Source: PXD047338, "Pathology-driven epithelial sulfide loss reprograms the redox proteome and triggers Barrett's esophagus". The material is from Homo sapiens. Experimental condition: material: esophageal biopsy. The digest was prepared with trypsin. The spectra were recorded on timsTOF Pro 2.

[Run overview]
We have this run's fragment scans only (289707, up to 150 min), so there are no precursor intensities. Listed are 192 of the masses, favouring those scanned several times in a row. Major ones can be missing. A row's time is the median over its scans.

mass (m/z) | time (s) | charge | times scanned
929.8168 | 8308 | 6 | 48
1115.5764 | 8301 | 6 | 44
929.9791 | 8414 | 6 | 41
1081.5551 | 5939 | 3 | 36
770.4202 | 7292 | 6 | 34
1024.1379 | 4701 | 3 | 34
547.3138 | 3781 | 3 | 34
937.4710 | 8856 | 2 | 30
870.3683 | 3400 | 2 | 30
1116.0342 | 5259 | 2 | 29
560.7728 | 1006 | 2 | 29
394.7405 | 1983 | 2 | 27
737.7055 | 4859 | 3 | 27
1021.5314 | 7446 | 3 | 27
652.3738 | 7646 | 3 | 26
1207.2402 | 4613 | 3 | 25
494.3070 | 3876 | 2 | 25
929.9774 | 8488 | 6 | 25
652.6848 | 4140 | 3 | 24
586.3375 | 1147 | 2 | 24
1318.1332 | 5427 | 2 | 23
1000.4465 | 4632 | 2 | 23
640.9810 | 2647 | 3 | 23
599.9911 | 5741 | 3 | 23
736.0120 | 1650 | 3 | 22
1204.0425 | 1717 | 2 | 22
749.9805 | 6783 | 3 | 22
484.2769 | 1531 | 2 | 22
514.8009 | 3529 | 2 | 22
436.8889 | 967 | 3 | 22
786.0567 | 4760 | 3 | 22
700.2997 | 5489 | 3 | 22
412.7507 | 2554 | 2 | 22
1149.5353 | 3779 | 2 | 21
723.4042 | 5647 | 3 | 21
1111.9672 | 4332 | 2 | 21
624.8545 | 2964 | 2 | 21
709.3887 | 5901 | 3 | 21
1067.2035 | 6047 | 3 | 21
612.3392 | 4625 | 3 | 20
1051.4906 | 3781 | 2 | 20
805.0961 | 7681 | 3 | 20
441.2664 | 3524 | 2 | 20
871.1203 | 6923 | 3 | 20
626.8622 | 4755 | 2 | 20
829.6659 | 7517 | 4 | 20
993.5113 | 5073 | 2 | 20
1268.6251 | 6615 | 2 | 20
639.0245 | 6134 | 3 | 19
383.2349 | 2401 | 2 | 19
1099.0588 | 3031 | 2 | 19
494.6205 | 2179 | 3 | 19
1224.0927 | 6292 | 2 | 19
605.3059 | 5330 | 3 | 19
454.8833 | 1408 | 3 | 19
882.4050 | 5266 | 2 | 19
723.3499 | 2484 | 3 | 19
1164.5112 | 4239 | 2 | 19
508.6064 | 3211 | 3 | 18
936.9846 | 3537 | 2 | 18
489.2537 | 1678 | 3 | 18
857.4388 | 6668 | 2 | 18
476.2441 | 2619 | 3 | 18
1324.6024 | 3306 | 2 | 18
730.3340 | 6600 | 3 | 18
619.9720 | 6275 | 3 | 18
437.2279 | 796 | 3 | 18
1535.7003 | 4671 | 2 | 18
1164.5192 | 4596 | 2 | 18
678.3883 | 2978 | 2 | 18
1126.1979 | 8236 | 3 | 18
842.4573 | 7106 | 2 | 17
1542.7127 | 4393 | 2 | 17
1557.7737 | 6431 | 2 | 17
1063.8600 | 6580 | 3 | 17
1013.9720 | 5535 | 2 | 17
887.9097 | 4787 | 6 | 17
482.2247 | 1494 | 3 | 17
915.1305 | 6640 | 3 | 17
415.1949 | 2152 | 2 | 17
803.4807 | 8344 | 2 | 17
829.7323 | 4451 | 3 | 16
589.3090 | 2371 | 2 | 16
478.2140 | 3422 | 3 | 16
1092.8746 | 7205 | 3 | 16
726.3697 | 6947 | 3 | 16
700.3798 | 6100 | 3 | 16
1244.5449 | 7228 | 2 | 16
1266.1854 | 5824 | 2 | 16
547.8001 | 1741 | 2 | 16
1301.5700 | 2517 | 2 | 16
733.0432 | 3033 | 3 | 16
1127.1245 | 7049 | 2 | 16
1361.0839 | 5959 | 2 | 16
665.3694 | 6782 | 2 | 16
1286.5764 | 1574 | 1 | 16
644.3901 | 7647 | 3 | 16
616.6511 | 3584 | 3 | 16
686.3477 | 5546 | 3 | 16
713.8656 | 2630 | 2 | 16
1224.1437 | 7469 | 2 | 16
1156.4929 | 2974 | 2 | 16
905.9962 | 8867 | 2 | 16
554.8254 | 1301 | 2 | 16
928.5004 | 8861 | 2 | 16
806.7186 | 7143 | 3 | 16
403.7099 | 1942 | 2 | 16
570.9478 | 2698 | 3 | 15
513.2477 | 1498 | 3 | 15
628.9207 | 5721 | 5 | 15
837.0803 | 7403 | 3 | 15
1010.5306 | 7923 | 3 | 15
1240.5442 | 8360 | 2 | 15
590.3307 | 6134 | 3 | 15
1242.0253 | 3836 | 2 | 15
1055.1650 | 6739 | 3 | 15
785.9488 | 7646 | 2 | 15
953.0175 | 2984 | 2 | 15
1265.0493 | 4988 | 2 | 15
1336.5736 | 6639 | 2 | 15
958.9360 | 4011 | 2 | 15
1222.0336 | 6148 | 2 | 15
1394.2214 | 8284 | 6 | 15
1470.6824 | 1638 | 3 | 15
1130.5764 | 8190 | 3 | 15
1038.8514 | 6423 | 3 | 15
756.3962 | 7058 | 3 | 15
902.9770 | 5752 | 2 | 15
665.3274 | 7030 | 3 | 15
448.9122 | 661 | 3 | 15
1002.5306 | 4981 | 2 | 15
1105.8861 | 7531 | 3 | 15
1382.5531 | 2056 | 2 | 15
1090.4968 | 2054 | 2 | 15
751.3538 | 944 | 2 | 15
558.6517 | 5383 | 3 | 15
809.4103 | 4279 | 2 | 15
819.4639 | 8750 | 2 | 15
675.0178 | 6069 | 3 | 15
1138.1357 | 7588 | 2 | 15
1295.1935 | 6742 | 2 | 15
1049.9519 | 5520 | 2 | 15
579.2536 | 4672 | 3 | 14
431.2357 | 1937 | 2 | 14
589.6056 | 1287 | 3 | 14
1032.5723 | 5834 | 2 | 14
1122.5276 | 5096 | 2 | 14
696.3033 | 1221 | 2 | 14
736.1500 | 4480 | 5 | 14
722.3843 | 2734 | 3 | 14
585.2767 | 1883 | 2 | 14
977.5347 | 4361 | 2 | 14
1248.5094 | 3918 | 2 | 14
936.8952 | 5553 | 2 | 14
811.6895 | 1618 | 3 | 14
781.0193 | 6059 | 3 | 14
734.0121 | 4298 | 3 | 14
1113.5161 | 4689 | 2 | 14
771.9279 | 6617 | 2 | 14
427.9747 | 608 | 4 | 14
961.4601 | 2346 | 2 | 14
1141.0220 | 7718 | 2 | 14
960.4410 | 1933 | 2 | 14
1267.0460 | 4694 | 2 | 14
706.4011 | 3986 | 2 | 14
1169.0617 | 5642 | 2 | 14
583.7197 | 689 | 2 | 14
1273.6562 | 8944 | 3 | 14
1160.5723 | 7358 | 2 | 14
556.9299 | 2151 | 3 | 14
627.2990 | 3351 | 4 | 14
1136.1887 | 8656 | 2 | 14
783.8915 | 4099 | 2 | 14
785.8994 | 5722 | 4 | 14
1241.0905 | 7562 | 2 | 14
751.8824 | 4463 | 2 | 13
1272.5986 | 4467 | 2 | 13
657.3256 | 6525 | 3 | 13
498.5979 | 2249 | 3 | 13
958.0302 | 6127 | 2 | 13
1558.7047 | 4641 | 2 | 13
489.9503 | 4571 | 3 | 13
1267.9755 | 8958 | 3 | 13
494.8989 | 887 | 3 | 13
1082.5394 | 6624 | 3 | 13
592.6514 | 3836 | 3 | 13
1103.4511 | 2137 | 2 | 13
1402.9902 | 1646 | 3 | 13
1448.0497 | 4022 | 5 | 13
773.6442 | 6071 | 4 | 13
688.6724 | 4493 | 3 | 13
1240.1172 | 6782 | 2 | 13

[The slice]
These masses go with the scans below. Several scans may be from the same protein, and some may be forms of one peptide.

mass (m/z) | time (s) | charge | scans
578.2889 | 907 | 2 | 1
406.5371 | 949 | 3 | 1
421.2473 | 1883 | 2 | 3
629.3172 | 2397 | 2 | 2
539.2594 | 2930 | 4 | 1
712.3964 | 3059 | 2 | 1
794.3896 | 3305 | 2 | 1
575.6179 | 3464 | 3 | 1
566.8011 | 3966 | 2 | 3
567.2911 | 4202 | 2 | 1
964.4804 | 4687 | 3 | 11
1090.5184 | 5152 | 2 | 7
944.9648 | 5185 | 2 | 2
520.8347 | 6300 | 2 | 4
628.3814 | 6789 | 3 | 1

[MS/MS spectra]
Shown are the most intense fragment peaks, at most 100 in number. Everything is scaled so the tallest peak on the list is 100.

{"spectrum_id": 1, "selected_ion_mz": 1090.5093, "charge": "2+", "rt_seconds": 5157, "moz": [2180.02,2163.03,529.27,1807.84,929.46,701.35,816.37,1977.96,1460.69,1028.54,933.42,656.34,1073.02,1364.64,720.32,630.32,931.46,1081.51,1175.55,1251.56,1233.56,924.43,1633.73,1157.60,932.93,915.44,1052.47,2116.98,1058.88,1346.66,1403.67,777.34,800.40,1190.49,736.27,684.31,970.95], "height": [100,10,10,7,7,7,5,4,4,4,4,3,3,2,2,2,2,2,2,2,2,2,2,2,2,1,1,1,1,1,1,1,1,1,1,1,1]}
Interpreted peaks: 529.27 -> y4+, 630.32 -> y5+ +T, 701.35 -> y6+ +A, 816.37 -> y7+ +D, 929.46 -> y8+ +L, 1028.54 -> y9+ +V, 1346.66 -> y11+ +W(+3.99)Q, 1403.67 -> y12+ +G, 1460.69 -> y13+ +G, 1807.84 -> y16+ +PSY, 932.93 -> y17++ +G, 1977.96 -> y18+ +L, 720.32 -> b7+, 777.34 -> b8+ +G, 1251.56 -> b12+, 1364.64 -> b13+ +L, 924.43 -> y17-NH3++, 1233.56 -> b12-H2O+, 1633.73 -> b16-H2O+, 1081.51 -> precursor-H2O++, 2180.02 -> precursor+
Top hit: SDLGPSYGGW(+3.99)QVLDATPQER, 0.85; else anything else, 0.15

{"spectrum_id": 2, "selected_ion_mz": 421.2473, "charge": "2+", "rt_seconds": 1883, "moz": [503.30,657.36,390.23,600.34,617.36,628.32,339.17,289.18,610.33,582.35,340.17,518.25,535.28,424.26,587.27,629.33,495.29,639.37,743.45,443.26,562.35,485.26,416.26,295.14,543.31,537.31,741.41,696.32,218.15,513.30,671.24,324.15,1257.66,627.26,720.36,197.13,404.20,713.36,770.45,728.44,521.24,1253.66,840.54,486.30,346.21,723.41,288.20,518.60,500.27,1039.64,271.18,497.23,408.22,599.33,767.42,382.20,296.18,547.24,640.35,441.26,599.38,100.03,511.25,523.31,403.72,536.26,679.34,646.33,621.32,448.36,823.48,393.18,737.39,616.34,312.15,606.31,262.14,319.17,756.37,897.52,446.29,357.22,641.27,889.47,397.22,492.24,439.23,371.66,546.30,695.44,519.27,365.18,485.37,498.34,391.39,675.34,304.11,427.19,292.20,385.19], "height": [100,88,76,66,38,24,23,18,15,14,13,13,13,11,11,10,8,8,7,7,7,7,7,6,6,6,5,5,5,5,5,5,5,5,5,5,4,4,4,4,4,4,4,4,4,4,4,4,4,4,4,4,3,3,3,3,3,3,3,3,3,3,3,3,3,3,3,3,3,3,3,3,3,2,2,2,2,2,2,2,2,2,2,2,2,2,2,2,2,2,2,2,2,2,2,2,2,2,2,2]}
Interpreted peaks: 288.20 -> y2+ +LR, 416.26 -> y3+ +Q, 503.30 -> y4+ +S, 600.34 -> y5+ +P, 657.36 -> y6+ +G, 770.45 -> y7+ +L, 271.18 -> y2-NH3+, 639.37 -> y6-H2O+, 640.35 -> y6-NH3+, 408.22 -> b5-H2O+
Top hit: ALGPSQLR, 0.98

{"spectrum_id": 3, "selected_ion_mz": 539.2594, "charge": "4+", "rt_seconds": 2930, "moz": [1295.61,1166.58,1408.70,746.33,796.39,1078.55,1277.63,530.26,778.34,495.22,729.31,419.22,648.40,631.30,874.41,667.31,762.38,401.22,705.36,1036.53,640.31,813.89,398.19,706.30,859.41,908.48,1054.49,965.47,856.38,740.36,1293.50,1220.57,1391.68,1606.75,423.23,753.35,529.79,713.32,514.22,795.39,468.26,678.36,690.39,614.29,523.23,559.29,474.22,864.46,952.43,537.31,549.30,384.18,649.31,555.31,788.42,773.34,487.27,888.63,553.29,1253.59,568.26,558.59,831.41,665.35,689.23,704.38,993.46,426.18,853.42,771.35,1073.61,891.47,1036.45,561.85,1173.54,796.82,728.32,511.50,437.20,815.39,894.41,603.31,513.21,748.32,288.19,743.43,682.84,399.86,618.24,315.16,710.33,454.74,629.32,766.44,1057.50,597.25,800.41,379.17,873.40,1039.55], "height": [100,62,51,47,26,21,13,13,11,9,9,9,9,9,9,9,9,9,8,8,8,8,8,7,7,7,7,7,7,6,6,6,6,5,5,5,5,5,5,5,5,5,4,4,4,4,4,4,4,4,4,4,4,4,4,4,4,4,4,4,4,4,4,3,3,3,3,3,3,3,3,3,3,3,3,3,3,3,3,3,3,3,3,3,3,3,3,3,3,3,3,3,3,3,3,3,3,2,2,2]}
Interpreted peaks: 423.23 -> y3+ +FTR, 667.31 -> y5+ +ED, 952.43 -> y7+ +RE, 1166.58 -> y9+ +IT, 1295.61 -> y10+ +E, 1408.70 -> y11+ +I, 762.38 -> y12++ +D, 315.16 -> b3+ +KGE, 530.26 -> b5+ +SQ, 631.30 -> b6+ +T, 746.33 -> b7+ +D, 859.41 -> b8+ +I, 778.34 -> y6-H2O+, 1036.45 -> y8-NH3+, 1277.63 -> y10-H2O+, 1391.68 -> y11-NH3+, 753.35 -> y12-H2O++, 1606.75 -> y13-H2O+, 728.32 -> b7-H2O+, 729.31 -> b7-NH3+, 603.31 -> a6+
Top hit: KGESQTDIEITREEDFTR, 0.99

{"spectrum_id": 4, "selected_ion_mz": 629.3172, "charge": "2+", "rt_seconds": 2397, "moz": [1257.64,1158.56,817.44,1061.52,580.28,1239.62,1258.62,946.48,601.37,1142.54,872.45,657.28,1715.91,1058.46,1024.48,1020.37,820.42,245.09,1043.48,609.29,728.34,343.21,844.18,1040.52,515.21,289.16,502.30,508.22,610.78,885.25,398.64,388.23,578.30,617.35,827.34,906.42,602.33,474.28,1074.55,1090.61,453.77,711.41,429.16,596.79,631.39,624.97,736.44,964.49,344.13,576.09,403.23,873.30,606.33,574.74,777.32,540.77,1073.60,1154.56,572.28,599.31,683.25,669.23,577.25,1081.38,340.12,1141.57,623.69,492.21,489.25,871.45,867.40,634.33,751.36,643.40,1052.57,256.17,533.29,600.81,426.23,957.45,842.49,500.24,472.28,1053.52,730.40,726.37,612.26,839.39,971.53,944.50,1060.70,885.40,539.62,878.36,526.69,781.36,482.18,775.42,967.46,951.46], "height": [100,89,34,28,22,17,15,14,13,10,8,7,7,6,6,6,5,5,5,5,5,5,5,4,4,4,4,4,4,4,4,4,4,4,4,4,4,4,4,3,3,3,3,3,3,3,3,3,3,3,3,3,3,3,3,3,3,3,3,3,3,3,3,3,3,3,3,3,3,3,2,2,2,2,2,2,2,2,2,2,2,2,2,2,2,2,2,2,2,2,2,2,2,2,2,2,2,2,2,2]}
Interpreted peaks: 403.23 -> y3+ +VER, 502.30 -> y4+ +V, 601.37 -> y5+ +V, 730.40 -> y6+ +E, 817.44 -> y7+ +S, 946.48 -> y8+ +E, 1061.52 -> y9+ +D, 1158.56 -> y10+ +P, 657.28 -> b6+, 1257.64 -> precursor+, 429.16 -> internal-PDES
Top hit: VPDESEVVVER, 0.99

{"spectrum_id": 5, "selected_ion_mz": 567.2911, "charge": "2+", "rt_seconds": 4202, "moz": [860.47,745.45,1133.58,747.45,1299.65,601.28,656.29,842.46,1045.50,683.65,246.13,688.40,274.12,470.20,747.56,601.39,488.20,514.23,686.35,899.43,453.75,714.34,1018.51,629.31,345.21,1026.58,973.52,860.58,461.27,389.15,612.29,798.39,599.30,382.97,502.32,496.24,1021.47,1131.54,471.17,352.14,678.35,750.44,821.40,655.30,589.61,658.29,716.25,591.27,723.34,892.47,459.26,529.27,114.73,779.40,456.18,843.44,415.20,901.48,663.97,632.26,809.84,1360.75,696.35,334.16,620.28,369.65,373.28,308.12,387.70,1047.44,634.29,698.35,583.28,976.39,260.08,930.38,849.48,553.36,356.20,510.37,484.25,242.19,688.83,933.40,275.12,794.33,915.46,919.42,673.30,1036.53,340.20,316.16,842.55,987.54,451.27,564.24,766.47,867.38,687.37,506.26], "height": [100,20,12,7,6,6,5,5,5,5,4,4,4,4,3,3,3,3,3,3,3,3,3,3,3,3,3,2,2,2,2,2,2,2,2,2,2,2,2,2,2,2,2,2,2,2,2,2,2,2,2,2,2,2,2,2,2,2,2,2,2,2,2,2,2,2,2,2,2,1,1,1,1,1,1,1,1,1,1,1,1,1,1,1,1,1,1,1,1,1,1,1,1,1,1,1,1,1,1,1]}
Interpreted peaks: 373.28 -> y3+ +ILK, 502.32 -> y4+ +E, 601.39 -> y5+ +V, 745.45 -> y7+ +GS, 860.47 -> y8+ +N(+0.98), 274.12 -> b2+ +SW, 389.15 -> b3+ +N(+0.98), 632.26 -> b6+ +GSV, 842.46 -> y8-H2O+, 843.44 -> y8-NH3+, 1133.58 -> precursor+, 260.08 -> internal-N(+0.98)GS
Top hit: SWN(+0.98)GSVEILK, 0.95

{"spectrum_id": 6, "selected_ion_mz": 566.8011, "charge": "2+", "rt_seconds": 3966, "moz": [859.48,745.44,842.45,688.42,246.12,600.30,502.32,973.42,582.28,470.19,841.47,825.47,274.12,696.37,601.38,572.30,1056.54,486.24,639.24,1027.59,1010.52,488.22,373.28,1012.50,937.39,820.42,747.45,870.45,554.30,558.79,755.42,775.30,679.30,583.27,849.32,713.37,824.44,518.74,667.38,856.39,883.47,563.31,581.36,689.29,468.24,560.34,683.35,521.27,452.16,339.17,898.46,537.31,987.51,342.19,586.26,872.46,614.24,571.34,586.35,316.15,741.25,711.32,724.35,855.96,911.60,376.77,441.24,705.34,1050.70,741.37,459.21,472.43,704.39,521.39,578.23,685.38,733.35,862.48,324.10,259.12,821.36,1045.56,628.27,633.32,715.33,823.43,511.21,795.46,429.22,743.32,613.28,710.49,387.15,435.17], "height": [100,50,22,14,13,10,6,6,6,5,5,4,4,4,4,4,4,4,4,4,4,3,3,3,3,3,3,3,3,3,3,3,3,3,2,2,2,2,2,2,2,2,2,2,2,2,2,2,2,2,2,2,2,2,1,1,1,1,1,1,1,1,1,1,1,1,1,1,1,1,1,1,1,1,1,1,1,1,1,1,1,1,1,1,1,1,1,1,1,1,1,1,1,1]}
Compared with scan 5, the neutral mass is about 0.98 Da lighter. The peaks in common include scan 5's b2+, y3+, y4+, y5+ and y7+. Shifted by that mass: scan 5's y8+ to 859.48.
Interpreted peaks: 373.28 -> y3+ +ILK, 502.32 -> y4+ +E, 601.38 -> y5+ +V, 688.42 -> y6+ +S, 745.44 -> y7+ +G, 859.48 -> y8+ +N, 1045.56 -> y9+ +W, 274.12 -> b2+ +SW, 841.47 -> y8-H2O+, 842.45 -> y8-NH3+, 614.24 -> b6-NH3+, 246.12 -> a2+, 316.15 -> internal-SVE
Top hit: SWNGSVEILK, 0.99

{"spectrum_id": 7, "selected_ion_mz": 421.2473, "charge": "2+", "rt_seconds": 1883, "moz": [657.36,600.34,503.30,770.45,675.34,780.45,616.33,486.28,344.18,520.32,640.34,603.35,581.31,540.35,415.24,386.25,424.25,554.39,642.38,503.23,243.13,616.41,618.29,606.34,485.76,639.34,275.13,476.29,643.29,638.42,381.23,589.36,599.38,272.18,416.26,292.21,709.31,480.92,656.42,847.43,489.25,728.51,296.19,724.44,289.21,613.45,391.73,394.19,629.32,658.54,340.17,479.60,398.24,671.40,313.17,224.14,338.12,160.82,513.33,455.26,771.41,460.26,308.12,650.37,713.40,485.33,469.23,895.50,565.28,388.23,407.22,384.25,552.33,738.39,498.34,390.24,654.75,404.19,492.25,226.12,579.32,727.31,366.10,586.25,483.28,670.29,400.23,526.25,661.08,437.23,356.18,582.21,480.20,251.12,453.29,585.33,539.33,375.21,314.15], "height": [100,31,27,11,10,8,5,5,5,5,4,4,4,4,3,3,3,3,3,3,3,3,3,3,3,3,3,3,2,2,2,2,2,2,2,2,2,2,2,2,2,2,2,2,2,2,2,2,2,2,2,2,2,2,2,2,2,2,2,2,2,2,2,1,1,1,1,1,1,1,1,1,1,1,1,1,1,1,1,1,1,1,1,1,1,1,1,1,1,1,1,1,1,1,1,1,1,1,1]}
Same precursor as scan 2 and at about the same time. Recurring here: scan 2's y3+, y4+, y5+, y6+ and y7+.
Interpreted peaks: 416.26 -> y3+ +QLR, 503.30 -> y4+ +S, 600.34 -> y5+ +P, 657.36 -> y6+ +G, 770.45 -> y7+ +L, 640.34 -> y6-NH3+, 224.14 -> b3-H2O+
Top hit: ALGPSQLR, 0.99

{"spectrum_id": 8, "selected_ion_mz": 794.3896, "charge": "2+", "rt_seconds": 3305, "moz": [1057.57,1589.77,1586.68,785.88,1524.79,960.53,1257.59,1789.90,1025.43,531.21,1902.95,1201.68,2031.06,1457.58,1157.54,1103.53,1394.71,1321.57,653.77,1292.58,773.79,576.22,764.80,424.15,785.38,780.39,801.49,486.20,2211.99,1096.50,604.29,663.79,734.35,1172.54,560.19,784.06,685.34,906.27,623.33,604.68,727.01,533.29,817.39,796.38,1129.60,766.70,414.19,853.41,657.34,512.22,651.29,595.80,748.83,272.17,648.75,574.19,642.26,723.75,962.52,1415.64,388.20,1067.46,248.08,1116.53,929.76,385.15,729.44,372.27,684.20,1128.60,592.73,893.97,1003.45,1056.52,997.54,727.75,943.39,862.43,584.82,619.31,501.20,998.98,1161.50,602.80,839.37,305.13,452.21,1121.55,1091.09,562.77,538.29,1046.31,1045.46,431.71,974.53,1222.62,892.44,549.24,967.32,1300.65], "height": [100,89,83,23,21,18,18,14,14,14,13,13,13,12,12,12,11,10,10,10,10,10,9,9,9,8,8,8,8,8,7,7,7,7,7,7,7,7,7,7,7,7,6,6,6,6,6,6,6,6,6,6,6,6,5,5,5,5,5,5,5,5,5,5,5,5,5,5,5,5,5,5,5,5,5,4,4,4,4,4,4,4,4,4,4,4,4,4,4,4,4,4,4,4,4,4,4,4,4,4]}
Interpreted peaks: 960.53 -> y8+, 1057.57 -> y9+ +P, 1128.60 -> y10+ +A, 1300.65 -> y12+ +GD, 531.21 -> b6+, 839.37 -> b9+ +PPN, 785.38 -> precursor-H2O++, 785.88 -> precursor-NH3++, 1129.60 -> y10+ 13C
Top hit: ATDGDAPPNANILYR, 0.90

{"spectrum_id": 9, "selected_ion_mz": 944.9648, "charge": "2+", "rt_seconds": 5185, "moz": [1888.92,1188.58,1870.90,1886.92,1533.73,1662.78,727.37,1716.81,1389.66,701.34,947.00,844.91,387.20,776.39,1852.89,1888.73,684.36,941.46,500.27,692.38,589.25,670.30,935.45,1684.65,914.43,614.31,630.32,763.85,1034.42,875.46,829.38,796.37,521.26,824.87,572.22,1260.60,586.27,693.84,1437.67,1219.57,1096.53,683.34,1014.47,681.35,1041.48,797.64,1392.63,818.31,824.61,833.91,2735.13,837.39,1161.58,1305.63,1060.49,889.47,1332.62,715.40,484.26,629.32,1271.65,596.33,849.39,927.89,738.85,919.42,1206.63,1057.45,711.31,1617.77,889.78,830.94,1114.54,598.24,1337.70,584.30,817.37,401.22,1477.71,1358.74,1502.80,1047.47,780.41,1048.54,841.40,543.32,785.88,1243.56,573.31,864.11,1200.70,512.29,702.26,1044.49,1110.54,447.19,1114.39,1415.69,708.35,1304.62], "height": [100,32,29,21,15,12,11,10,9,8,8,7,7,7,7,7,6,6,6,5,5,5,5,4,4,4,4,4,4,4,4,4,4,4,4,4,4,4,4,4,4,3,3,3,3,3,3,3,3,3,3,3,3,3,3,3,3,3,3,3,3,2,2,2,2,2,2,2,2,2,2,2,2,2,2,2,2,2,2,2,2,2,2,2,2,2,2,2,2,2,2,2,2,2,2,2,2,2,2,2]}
Interpreted peaks: 387.20 -> y3+ +DPR, 629.32 -> y5+ +EI, 776.39 -> y6+ +F, 875.46 -> y7+ +V, 1188.58 -> y10+ +PSE, 1332.62 -> y12+ +GS, 738.85 -> y14++ +SG, 1533.73 -> y15+ +G, 1662.78 -> y16+ +E, 500.27 -> b5+, 614.31 -> b7+ +GG, 701.34 -> b8+ +S, 1014.47 -> b11+ +PSE, 1260.60 -> b13+ +VF, 1389.66 -> b14+ +E, 1617.77 -> b16+ +ID, 683.34 -> b8-H2O+, 1888.92 -> precursor+
Top hit: LLEGSGGSPSEVFEIDPR, 0.99

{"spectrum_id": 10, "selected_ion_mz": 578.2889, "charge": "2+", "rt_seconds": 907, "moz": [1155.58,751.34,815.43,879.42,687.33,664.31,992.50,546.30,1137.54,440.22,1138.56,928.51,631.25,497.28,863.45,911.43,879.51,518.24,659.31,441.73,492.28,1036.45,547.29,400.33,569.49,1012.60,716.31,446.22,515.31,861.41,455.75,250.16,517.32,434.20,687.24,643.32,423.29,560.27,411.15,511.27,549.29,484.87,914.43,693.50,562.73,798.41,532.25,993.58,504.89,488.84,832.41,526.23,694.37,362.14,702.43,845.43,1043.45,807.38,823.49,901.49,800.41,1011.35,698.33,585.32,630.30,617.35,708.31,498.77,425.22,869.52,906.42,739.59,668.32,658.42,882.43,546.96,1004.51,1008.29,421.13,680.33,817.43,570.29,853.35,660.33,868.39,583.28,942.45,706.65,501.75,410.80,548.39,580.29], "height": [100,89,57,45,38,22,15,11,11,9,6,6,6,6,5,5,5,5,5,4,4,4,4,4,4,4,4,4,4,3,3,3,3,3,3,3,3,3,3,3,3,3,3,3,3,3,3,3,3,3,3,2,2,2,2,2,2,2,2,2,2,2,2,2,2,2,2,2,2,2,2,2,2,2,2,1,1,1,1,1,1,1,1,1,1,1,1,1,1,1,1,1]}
Interpreted peaks: 549.29 -> y4+, 664.31 -> y5+ +D, 751.34 -> y6+ +S, 879.42 -> y7+ +K, 440.22 -> y7++, 992.50 -> y8+ +L, 492.28 -> b4+, 868.39 -> b7+ +DNM(+15.99), 532.25 -> y4-NH3+, 687.33 -> y6-CH4SO+, 815.43 -> y7-CH4SO+, 861.41 -> y7-H2O+, 928.51 -> y8-CH4SO+, 546.30 -> precursor-CH4SO++, 1155.58 -> precursor+
Top hit: YLKSDNM(+15.99)IR, 0.99

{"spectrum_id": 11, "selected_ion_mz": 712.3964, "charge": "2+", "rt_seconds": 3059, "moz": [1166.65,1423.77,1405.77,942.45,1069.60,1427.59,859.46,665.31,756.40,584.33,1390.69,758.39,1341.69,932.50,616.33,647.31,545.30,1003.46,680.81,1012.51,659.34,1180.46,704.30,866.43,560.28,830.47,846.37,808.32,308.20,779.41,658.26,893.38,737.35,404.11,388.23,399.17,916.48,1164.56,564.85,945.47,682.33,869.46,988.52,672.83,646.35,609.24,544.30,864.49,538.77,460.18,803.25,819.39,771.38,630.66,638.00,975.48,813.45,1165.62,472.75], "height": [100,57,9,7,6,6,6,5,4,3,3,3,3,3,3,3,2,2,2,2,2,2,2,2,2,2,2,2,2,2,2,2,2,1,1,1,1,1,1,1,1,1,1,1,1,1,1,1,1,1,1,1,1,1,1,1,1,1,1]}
Interpreted peaks: 388.23 -> y4+, 560.28 -> y6+ +GD, 659.34 -> y7+ +V, 859.46 -> y9+ +TV, 1069.60 -> y11+ +PI, 1166.65 -> y12+ +P, 616.33 -> b13-H2O++, 308.20 -> internal-PPI
Top hit: EKPPITVVGDVGGR, 0.90

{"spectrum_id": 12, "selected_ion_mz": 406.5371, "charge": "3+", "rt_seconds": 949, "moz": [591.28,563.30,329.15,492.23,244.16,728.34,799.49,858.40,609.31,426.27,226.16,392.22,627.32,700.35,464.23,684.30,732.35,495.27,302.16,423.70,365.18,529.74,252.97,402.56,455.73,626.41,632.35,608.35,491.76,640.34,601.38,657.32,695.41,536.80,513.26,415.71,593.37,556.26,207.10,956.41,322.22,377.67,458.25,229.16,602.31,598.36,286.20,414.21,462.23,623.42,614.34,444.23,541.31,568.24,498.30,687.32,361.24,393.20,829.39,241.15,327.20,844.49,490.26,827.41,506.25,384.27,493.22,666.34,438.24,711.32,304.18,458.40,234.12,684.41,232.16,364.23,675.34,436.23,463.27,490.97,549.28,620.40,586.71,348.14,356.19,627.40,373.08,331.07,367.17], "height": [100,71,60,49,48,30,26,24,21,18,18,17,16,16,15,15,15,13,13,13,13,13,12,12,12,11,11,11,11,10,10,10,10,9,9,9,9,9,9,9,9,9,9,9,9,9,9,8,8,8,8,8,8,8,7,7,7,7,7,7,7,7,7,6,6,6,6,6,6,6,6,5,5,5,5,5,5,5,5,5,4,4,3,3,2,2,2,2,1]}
Interpreted peaks: 244.16 -> y2+ +PK, 490.26 -> y4+ +VM(+15.99), 627.32 -> y5+ +H, 329.15 -> b3+ +RGD, 591.28 -> b5+ +YV, 728.34 -> b6+ +H, 827.41 -> b7+ +V, 414.21 -> b7++, 711.32 -> b6-NH3+, 700.35 -> a6+, 609.31 -> precursor++
Top hit: RGDYVHVM(+15.99)PK, 0.99

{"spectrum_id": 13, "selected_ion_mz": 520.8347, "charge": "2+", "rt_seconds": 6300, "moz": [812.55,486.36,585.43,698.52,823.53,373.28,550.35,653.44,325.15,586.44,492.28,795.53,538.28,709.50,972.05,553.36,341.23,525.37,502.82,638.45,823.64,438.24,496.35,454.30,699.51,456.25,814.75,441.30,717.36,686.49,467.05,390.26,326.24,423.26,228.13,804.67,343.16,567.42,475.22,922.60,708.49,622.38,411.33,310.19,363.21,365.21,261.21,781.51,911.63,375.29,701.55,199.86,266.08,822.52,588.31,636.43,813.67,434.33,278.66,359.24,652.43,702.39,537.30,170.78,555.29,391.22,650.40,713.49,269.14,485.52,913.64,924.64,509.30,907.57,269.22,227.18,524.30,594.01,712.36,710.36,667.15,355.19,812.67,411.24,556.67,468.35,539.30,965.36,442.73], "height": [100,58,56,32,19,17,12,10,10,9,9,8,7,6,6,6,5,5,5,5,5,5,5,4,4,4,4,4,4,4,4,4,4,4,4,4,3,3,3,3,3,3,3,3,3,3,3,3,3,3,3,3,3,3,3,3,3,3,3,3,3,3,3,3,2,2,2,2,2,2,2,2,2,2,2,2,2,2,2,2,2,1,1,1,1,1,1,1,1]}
Interpreted peaks: 373.28 -> y3+ +LLK, 486.36 -> y4+ +L, 585.43 -> y5+ +V, 698.52 -> y6+ +L, 812.55 -> y7+ +N, 911.63 -> y8+ +V, 343.16 -> b3+ +EVN, 456.25 -> b4+ +L, 468.35 -> y4-H2O+, 795.53 -> y7-NH3+, 325.15 -> b3-H2O+, 438.24 -> b4-H2O+, 537.30 -> b5-H2O+, 538.28 -> b5-NH3+, 650.40 -> b6-H2O+, 326.24 -> internal-LVL
Top hit: EVNLVLLLK, 0.99

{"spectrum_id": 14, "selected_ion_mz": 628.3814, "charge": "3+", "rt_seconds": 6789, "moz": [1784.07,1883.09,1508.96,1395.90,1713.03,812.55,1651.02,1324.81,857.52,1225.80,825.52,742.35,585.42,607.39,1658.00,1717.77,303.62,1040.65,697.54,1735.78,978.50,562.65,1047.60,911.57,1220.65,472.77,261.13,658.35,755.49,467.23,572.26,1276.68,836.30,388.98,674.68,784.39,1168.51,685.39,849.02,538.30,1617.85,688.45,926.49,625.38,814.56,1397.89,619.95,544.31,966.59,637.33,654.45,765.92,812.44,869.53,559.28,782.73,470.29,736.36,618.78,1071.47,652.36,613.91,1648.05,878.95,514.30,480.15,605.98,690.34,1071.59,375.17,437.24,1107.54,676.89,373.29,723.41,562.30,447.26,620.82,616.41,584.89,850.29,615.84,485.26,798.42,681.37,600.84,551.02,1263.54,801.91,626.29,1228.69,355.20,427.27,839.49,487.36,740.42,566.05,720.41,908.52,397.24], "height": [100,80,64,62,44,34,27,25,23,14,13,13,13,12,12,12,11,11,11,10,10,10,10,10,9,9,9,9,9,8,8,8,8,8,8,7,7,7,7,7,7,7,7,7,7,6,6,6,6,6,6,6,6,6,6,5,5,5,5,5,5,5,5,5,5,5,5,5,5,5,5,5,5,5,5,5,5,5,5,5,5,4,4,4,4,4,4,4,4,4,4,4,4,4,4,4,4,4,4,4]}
Interpreted peaks: 812.55 -> y7+, 584.89 -> y10++ +KEV, 1225.80 -> y11+ +G, 1395.90 -> y13+ +AV, 1508.96 -> y14+ +L, 1713.03 -> y16+ +GM(+15.99), 1784.07 -> y17+ +A, 375.17 -> b4+, 559.28 -> b6+ +LA, 658.35 -> b7+ +V, 1071.59 -> b11+, 908.52 -> b10-CH4SO+
Top hit: VAGM(+15.99)LAVGKEVNLVLLLK, 0.90

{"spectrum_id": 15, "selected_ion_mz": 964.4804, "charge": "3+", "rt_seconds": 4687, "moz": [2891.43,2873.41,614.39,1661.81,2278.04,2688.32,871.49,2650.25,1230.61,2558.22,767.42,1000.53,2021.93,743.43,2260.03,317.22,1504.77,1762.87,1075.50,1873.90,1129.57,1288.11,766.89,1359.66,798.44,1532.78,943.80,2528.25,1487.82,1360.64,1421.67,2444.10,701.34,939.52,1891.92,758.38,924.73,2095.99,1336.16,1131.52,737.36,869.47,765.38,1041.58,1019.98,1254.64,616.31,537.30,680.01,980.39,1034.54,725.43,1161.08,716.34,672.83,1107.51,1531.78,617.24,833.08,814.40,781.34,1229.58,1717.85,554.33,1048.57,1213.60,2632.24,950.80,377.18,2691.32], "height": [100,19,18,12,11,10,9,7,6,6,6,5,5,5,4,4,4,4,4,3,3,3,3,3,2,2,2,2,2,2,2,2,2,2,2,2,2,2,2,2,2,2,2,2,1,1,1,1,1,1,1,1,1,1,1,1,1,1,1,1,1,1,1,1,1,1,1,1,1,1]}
Interpreted peaks: 317.22 -> y3+ +IGK, 614.39 -> y6+ +PSI, 743.43 -> y7+ +E, 871.49 -> y8+ +Q, 1000.53 -> y9+ +E, 1129.57 -> y10+ +E, 1230.61 -> y11+ +T, 1359.66 -> y12+ +E, 765.38 -> y14++ +GL, 2650.25 -> y25+, 554.33 -> b5+, 798.44 -> b7+ +PF, 869.47 -> b8+ +A, 1041.58 -> b10+ +AT, 1532.78 -> b15+, 766.89 -> b15++, 1661.81 -> b16+ +E, 1762.87 -> b17+ +T, 1891.92 -> b18+ +E, 2278.04 -> b21+ +EQE, 1288.11 -> b24++ +PSI, 2688.32 -> b25+ +I, 725.43 -> y7-H2O+, 1213.60 -> y11-NH3+, 2632.24 -> y25-H2O+, 537.30 -> b5-NH3+, 672.83 -> b13-H2O++, 701.34 -> b14-H2O++, 758.38 -> b15-NH3++, 1873.90 -> b18-H2O+, 2260.03 -> b21-H2O+, 2444.10 -> b23-H2O+, 2558.22 -> b24-NH3+, 1336.16 -> b25-NH3++, 2891.43 -> precursor+
Top hit: LKPNTPFAATSSM(+15.99)GLETEEQEPSIIGK, 0.99

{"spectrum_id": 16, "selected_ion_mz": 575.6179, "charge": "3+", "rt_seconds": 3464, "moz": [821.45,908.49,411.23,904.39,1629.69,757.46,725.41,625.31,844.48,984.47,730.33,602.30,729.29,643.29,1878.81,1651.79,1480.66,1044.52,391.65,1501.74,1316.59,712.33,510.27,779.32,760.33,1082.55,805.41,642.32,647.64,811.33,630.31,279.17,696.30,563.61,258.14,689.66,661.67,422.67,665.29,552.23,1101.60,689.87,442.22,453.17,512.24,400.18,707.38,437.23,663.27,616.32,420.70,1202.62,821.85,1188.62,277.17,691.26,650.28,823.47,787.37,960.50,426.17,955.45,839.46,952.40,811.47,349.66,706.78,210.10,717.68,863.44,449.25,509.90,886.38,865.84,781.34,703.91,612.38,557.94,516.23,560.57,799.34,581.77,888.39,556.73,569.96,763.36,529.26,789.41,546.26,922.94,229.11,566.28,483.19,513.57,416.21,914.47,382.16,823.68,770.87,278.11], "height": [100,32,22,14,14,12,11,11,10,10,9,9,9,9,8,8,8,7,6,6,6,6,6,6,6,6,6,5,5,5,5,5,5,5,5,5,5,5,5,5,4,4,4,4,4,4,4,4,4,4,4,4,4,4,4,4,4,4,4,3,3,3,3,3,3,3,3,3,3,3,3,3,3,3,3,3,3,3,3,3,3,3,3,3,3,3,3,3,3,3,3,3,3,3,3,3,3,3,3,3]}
Interpreted peaks: 821.45 -> y7+, 411.23 -> y7++, 908.49 -> y8+ +S, 1082.55 -> y10+ +SS, 529.26 -> b5+, 643.29 -> b6+ +N, 730.33 -> b7+ +S, 904.39 -> b9+ +SS, 707.38 -> y6-NH3+, 789.41 -> y15-H2O++, 712.33 -> b7-H2O+, 799.34 -> b8-H2O+, 400.18 -> b8-H2O++, 886.38 -> b9-H2O+
Top hit: EGKDVNSSSPVM(+15.99)LAFK, 0.90

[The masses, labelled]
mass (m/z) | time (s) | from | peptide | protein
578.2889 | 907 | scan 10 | YLKSDNM(+15.99)IR | TGM3
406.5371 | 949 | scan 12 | RGDYVHVM(+15.99)PK | FUT2
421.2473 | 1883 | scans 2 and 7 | ALGPSQLR | FUT2
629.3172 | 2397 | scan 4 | VPDESEVVVER | TGM3
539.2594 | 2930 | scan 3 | KGESQTDIEITREEDFTR | CCT3
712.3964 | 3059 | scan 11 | EKPPITVVGDVGGR | PRPSAP1 (or a close relative)
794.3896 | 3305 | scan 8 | ATDGDAPPNANILYR | CELSR2
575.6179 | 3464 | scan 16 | EGKDVNSSSPVM(+15.99)LAFK | TSNAX
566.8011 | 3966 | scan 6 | SWNGSVEILK | TGM3
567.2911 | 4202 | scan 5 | SWN(+0.98)GSVEILK | TGM3
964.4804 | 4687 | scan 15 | LKPNTPFAATSSM(+15.99)GLETEEQEPSIIGK | TGM3
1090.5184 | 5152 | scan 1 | SDLGPSYGGW(+3.99)QVLDATPQER | TGM3
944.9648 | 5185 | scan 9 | LLEGSGGSPSEVFEIDPR | CELSR2
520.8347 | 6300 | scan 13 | EVNLVLLLK | TGM3
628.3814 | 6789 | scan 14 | VAGM(+15.99)LAVGKEVNLVLLLK | TGM3

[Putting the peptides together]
- Scans 1, 4, 5, 6, 10, 13, 14 and 15: 7 peptides of Protein-glutamine gamma-glutamyltransferase E (TGM3, Q08188). These scans cover residues 249-258, 341-360, 460-486, 489-506, 563-571 and 578-588 of its 693 residues.
- Scans 2, 7 and 12: 2 peptides of Galactoside alpha-(1,2)-fucosyltransferase 2 (FUT2, Q10981). These scans cover residues 54-61 and 202-211 of its 343 residues.
- Scans 8 and 9: 2 peptides of Cadherin EGF LAG seven-pass G-type receptor 2 (CELSR2, Q9HCU4). These scans cover residues 313-345 of its 2923 residues.